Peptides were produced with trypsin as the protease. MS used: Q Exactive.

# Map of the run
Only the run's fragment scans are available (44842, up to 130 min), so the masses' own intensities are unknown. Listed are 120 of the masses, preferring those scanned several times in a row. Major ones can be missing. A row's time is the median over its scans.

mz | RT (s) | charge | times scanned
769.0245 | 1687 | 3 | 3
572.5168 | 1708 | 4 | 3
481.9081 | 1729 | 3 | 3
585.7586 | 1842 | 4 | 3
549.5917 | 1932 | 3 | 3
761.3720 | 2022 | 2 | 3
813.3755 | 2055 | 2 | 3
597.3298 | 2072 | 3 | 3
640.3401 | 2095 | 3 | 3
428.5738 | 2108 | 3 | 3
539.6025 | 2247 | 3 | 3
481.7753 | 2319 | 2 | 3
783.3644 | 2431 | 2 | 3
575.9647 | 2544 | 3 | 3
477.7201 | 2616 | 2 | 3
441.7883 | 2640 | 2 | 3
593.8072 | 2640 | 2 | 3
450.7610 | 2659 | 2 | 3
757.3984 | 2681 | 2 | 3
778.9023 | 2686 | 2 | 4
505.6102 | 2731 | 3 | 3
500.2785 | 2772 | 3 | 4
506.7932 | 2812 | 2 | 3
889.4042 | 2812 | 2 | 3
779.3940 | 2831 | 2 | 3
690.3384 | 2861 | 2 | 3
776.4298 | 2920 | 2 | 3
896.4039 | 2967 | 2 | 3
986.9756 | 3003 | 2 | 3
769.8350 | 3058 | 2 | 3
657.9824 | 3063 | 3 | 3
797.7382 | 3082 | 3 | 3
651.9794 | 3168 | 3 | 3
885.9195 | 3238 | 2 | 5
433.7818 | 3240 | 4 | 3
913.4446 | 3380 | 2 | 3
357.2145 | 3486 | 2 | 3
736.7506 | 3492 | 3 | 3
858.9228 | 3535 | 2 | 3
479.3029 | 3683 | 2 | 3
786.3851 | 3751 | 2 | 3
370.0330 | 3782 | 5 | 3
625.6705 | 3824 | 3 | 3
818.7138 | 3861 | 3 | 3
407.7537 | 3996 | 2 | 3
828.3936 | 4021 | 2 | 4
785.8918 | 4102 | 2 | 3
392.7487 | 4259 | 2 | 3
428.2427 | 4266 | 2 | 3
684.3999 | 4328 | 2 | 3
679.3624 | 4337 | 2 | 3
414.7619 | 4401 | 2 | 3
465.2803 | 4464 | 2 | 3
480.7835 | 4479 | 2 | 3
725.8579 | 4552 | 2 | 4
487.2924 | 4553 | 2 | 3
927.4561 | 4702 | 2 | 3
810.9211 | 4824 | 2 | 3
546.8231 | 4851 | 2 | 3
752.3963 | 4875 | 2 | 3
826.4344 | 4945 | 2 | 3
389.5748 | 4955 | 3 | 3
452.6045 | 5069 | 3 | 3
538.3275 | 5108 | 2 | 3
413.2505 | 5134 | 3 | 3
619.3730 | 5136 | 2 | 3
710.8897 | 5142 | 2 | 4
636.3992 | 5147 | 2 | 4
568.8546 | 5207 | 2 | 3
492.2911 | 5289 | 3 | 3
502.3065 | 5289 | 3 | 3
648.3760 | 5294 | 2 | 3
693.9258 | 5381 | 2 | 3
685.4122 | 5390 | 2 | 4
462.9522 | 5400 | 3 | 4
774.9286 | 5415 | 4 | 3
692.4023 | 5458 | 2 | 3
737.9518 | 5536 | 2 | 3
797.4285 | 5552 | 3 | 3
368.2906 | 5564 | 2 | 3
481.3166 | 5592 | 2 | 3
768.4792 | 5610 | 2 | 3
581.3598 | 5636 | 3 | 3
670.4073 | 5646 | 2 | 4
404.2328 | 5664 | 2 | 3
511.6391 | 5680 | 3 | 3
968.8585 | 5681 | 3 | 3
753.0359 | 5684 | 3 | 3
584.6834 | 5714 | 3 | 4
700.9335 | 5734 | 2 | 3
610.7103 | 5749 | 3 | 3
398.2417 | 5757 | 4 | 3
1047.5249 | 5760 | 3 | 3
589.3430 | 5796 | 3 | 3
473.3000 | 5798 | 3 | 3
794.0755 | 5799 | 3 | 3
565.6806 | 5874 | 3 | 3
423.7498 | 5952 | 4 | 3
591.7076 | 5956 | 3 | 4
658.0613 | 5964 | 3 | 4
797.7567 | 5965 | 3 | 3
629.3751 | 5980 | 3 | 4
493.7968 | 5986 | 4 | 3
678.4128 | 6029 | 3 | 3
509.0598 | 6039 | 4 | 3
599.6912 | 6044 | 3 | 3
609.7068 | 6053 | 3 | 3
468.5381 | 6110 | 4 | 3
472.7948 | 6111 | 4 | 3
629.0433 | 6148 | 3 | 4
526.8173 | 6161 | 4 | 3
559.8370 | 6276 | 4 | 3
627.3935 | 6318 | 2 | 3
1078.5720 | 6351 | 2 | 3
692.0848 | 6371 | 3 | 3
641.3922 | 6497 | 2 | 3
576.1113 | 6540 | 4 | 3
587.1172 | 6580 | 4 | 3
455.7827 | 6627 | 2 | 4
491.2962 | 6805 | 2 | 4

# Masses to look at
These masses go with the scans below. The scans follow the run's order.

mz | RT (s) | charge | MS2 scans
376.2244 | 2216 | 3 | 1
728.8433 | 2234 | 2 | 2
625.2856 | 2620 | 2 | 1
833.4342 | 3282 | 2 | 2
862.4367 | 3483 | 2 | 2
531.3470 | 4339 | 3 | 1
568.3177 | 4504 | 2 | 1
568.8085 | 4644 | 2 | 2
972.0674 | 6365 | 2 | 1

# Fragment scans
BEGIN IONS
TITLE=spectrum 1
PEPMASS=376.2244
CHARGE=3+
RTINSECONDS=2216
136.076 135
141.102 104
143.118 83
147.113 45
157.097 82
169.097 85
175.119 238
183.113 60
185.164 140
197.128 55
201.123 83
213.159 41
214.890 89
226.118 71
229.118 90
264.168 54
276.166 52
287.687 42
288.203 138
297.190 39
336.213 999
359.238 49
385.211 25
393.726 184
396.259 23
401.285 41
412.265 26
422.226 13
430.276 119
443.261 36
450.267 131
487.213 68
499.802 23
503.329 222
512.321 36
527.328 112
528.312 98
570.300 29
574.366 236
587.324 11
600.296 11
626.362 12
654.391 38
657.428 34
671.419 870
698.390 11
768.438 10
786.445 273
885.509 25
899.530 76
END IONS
Sequences that fit:
* AGVIDPAKVTR | secure
Ion assignments:
175.119	y1
276.166	y2
503.329	y4
574.366	y5
287.687	y5 2+
671.419	y6
336.213	y6 2+
786.445	y7
393.726	y7 2+
899.530	y8
450.267	y8 2+
499.802	y9 2+
528.312	y10 2+
654.391	y6-NH3
768.438	y7-H2O
385.211	y7-NH3 2+
141.102	PA-CO internal
157.097	GV internal
169.097	PA internal
183.113	VT-H2O internal
185.164	VI-CO internal
201.123	VT internal
213.159	VI internal
229.118	ID internal
297.190	PAK internal
396.259	PAKV internal

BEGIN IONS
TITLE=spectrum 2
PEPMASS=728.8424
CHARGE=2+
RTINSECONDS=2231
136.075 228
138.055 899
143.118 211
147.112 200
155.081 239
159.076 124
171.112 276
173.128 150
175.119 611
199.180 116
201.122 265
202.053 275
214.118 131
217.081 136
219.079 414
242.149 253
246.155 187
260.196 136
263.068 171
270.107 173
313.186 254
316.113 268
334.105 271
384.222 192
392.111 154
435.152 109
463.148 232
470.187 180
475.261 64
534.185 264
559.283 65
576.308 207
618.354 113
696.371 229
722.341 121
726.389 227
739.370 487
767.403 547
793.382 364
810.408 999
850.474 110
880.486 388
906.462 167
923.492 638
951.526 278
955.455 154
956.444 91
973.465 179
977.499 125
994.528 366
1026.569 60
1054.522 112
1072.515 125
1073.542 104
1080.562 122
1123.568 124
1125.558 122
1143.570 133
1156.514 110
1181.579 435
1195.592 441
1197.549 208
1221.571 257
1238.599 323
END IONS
Sequences that fit:
* DEAM(+15.99)AALRASYDK | uncertain
Ion assignments:
147.112	y1
739.370	y6
923.492	y8
994.528	y9
316.113	b3
463.148	b4
534.185	b5
722.341	y6-NH3
906.462	y8-NH3
977.499	y9-NH3
470.187	b5-CH4SO
810.408	b8-CH4SO
217.081	a2
435.152	a4
136.075	imm(Y)

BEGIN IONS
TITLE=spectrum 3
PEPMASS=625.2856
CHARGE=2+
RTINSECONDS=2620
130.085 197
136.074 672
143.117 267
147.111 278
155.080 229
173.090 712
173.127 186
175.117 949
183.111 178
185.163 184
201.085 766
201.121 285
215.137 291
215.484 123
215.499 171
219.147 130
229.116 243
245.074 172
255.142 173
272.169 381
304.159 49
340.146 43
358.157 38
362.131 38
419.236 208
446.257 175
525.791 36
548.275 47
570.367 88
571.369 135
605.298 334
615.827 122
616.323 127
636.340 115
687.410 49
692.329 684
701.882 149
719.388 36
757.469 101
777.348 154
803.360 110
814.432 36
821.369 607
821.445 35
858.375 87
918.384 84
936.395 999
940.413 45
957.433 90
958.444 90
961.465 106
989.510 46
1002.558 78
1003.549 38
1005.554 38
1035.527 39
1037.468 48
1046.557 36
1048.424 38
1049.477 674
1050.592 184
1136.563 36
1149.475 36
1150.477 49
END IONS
Sequences that fit:
* AELDESGEFPR | probable
Ion assignments:
175.117	y1
272.169	y2
419.236	y3
548.275	y4
605.298	y5
692.329	y6
821.369	y7
936.395	y8
1049.477	y9
201.085	b2
255.142	y2-NH3
803.360	y7-H2O
918.384	y8-H2O
173.090	a2
201.121	LD-CO internal
229.116	LD internal
245.074	DE internal
340.146	ELD-H2O internal
358.157	ELD internal

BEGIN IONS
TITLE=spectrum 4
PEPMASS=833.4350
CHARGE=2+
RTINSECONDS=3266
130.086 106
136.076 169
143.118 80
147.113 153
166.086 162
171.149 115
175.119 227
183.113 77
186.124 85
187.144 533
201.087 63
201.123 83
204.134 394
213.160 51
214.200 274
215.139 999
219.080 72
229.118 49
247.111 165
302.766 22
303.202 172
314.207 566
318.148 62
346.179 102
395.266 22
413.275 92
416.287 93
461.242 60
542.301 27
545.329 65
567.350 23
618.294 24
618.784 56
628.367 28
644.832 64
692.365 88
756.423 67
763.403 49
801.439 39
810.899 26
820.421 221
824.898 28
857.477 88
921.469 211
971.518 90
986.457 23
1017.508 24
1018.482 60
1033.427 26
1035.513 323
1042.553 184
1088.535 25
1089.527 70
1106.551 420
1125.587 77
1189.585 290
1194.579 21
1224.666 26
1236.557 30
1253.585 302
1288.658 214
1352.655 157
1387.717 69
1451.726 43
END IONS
Sequences that fit:
* TLVVM(+15.99)ANTGAM(+15.99)ELVGK | secure
Ion assignments:
147.113	y1
204.134	y2
303.202	y3
416.287	y4
545.329	y5
692.365	y6
763.403	y7
820.421	y8
921.469	y9
461.242	y9 2+
1035.513	y10
1106.551	y11
1253.585	y12
1352.655	y13
1451.726	y14
215.139	b2
314.207	b3
413.275	b4
130.086	y1-NH3
186.124	y2-H2O
628.367	y6-CH4SO
756.423	y8-CH4SO
857.477	y9-CH4SO
971.518	y10-CH4SO
1017.508	y10-H2O
1018.482	y10-NH3
1042.553	y11-CH4SO
1088.535	y11-H2O
1089.527	y11-NH3
1189.585	y12-CH4SO
1236.557	y12-NH3
618.294	y12-H2O 2+
618.784	y12-NH3 2+
1288.658	y13-CH4SO
1387.717	y14-CH4SO
395.266	b4-H2O
542.301	b5-H2O
567.350	b6-CH4SO
187.144	a2
213.160	LV internal
219.080	M(+15.99)A internal
247.111	VM(+15.99) internal
318.148	VM(+15.99)A internal
346.179	VVM(+15.99) internal

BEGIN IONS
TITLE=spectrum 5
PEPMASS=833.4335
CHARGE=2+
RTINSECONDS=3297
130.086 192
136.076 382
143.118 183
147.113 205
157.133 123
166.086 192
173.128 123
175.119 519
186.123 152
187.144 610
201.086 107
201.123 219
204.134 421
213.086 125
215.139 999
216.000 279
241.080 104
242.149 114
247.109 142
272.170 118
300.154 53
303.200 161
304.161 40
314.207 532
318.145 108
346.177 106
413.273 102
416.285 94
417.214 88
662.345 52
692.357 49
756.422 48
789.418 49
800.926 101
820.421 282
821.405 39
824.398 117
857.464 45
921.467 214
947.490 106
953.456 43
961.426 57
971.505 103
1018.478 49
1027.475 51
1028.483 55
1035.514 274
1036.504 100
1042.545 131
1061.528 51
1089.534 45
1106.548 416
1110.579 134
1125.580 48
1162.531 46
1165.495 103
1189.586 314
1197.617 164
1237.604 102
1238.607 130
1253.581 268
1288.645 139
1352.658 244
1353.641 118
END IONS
Same precursor as scan 4. The peaks in common include that scan's y4, y6, y8, y9, y10, y11, y12 and y13.
Sequences that fit:
* TLVVM(+15.99)ANTGAM(+15.99)ELVGK | secure
Ion assignments:
147.113	y1
204.134	y2
303.200	y3
416.285	y4
692.357	y6
820.421	y8
921.467	y9
1035.514	y10
1106.548	y11
1253.581	y12
1352.658	y13
215.139	b2
314.207	b3
413.273	b4
130.086	y1-NH3
186.123	y2-H2O
756.422	y8-CH4SO
857.464	y9-CH4SO
1018.478	y10-NH3
1042.545	y11-CH4SO
1089.534	y11-NH3
1189.586	y12-CH4SO
1288.645	y13-CH4SO
187.144	a2
247.109	VM(+15.99) internal
318.145	VM(+15.99)A internal
346.177	VVM(+15.99) internal
417.214	VVM(+15.99)A internal

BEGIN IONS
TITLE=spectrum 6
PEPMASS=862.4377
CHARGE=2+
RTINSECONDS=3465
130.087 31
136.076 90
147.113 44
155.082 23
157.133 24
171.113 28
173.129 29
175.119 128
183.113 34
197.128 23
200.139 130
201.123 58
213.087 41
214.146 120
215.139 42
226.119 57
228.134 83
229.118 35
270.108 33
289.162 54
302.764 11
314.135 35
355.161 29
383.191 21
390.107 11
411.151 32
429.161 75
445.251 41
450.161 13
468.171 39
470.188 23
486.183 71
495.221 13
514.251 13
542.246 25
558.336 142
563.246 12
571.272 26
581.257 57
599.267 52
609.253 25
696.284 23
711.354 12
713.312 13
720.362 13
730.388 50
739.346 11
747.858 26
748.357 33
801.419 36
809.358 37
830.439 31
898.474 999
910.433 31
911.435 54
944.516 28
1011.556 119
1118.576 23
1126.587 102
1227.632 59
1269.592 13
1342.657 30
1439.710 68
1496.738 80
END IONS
Sequences that fit:
* NIGPDTDIPAGDIGVGGR | secure
Ion assignments:
175.119	y1
289.162	y3
445.251	y5
558.336	y6
730.388	y8
801.419	y9
898.474	y10
1011.556	y11
1126.587	y12
1227.632	y13
1342.657	y14
1439.710	y15
720.362	y15 2+
1496.738	y16
228.134	b2
713.312	b7
711.354	y15-H2O 2+
581.257	b6-NH3
696.284	b7-NH3
200.139	a2
155.082	GP internal
171.113	IG internal
201.123	DI-CO internal
213.087	PD internal
226.119	PAG internal
229.118	DI internal
270.108	GPD internal
314.135	PDT internal
383.191	IGPD internal
429.161	PDTD internal
542.246	PDTDI internal

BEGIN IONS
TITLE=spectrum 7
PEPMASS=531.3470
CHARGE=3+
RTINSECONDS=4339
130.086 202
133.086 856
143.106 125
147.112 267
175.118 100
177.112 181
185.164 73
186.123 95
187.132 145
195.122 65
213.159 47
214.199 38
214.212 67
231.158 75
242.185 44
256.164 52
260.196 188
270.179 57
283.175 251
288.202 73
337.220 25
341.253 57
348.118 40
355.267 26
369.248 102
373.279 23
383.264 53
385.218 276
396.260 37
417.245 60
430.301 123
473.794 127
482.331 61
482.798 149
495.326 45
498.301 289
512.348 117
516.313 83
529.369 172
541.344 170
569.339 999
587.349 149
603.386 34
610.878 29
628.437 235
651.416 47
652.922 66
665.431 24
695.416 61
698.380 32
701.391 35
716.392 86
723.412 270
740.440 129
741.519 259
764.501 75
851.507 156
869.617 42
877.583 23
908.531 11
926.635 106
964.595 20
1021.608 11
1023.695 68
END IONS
Sequences that fit:
* RLDLAPGKLVVGIIK | secure
Ion assignments:
147.112	y1
260.196	y2
373.279	y3
430.301	y4
529.369	y5
628.437	y6
741.519	y7
869.617	y8
926.635	y9
1023.695	y10
512.348	y10 2+
385.218	b3
498.301	b4
569.339	b5
723.412	b7
851.507	b8
964.595	b9
482.798	b9 2+
130.086	y1-NH3
242.185	y2-H2O
355.267	y3-H2O
652.922	y13-H2O 2+
473.794	b9-H2O 2+
541.344	a5
695.416	a7
185.164	LV-CO internal
186.123	GK internal
213.159	LV internal
256.164	VVG internal
270.179	VGI internal
283.175	PGK internal
341.253	KLV internal
369.248	LVVG internal
383.264	VGII internal
396.260	PGKL internal
495.326	PGKLV internal

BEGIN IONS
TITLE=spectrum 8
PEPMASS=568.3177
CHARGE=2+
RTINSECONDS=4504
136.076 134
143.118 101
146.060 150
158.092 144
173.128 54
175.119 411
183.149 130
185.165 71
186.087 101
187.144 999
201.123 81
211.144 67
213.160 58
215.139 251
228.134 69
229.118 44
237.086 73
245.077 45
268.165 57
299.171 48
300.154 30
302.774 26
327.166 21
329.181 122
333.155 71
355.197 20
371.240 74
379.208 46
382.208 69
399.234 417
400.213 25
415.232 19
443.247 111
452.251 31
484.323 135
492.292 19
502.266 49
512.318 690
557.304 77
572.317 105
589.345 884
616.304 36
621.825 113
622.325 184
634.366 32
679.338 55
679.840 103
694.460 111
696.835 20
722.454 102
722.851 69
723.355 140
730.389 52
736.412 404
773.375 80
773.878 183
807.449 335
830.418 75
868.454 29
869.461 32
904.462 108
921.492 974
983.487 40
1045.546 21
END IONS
Sequences that fit:
* TLNAFPLGFR | secure
Ion assignments:
175.119	y1
379.208	y3
492.292	y4
589.345	y5
736.412	y6
807.449	y7
921.492	y8
215.139	b2
329.181	b3
158.092	y1-NH3
572.317	y5-NH3
904.462	y8-NH3
382.208	b4-H2O
187.144	a2
183.149	PL-CO internal
186.087	NA internal
211.144	PL internal
228.134	LN internal
268.165	PLG internal
299.171	LNA internal
333.155	NAF internal
415.232	FPLG internal

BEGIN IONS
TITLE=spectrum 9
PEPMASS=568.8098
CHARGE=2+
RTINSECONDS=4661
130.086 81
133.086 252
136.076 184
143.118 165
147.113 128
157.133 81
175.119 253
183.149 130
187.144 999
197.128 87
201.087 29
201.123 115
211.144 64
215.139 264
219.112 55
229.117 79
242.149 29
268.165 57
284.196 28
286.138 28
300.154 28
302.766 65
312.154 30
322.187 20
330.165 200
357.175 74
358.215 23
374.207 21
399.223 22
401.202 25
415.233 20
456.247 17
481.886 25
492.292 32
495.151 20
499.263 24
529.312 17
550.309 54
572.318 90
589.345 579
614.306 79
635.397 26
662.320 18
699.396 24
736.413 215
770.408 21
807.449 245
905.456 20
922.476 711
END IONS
Relative to scan 8, the neutral mass is about 0.98 Da heavier. The peaks in common include that scan's b2, y1, y4, y5, y6 and y7. Moved by the same mass: scan 8's b3 to 330.165, y8 to 922.476.
Sequences that fit:
* TLN(+0.98)AFPLGFR | secure
Ion assignments:
175.119	y1
322.187	y2
492.292	y4
589.345	y5
736.413	y6
807.449	y7
922.476	y8
215.139	b2
330.165	b3
401.202	b4
572.318	y5-NH3
905.456	y8-NH3
197.128	b2-H2O
312.154	b3-H2O
187.144	a2
183.149	PL-CO internal
201.123	LN(+0.98)-CO internal
211.144	PL internal
219.112	AF internal
229.117	LN(+0.98) internal
268.165	PLG internal
300.154	LN(+0.98)A internal
358.215	FPL internal
415.233	FPLG internal

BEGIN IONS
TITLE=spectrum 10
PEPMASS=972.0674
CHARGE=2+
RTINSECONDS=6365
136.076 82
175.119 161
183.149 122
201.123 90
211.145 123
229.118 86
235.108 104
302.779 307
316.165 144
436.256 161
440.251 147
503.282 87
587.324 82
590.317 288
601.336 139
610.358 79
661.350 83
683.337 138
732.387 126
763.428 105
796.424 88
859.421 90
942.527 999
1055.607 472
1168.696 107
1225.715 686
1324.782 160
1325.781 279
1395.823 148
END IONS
Sequences that fit:
* FSVLTAVGLLPIAASGADIK | secure
Ion assignments:
503.282	y5
590.317	y6
661.350	y7
732.387	y8
942.527	y10
1055.607	y11
1168.696	y12
1225.715	y13
1324.782	y14
1395.823	y15
235.108	b2
316.165	b3-H2O
601.336	b6-H2O
183.149	LP-CO internal
201.123	DI-CO internal
211.145	LP internal
229.118	DI internal
440.251	PIAAS internal

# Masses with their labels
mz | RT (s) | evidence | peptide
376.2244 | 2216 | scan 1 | AGVIDPAKVTR
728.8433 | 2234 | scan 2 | DEAM(+15.99)AALRASYDK (uncertain)
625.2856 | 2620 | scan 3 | AELDESGEFPR
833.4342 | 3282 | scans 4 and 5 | TLVVM(+15.99)ANTGAM(+15.99)ELVGK
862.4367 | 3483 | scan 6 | NIGPDTDIPAGDIGVGGR
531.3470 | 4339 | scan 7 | RLDLAPGKLVVGIIK
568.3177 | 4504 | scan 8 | TLNAFPLGFR
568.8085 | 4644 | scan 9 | TLN(+0.98)AFPLGFR
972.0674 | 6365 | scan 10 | FSVLTAVGLLPIAASGADIK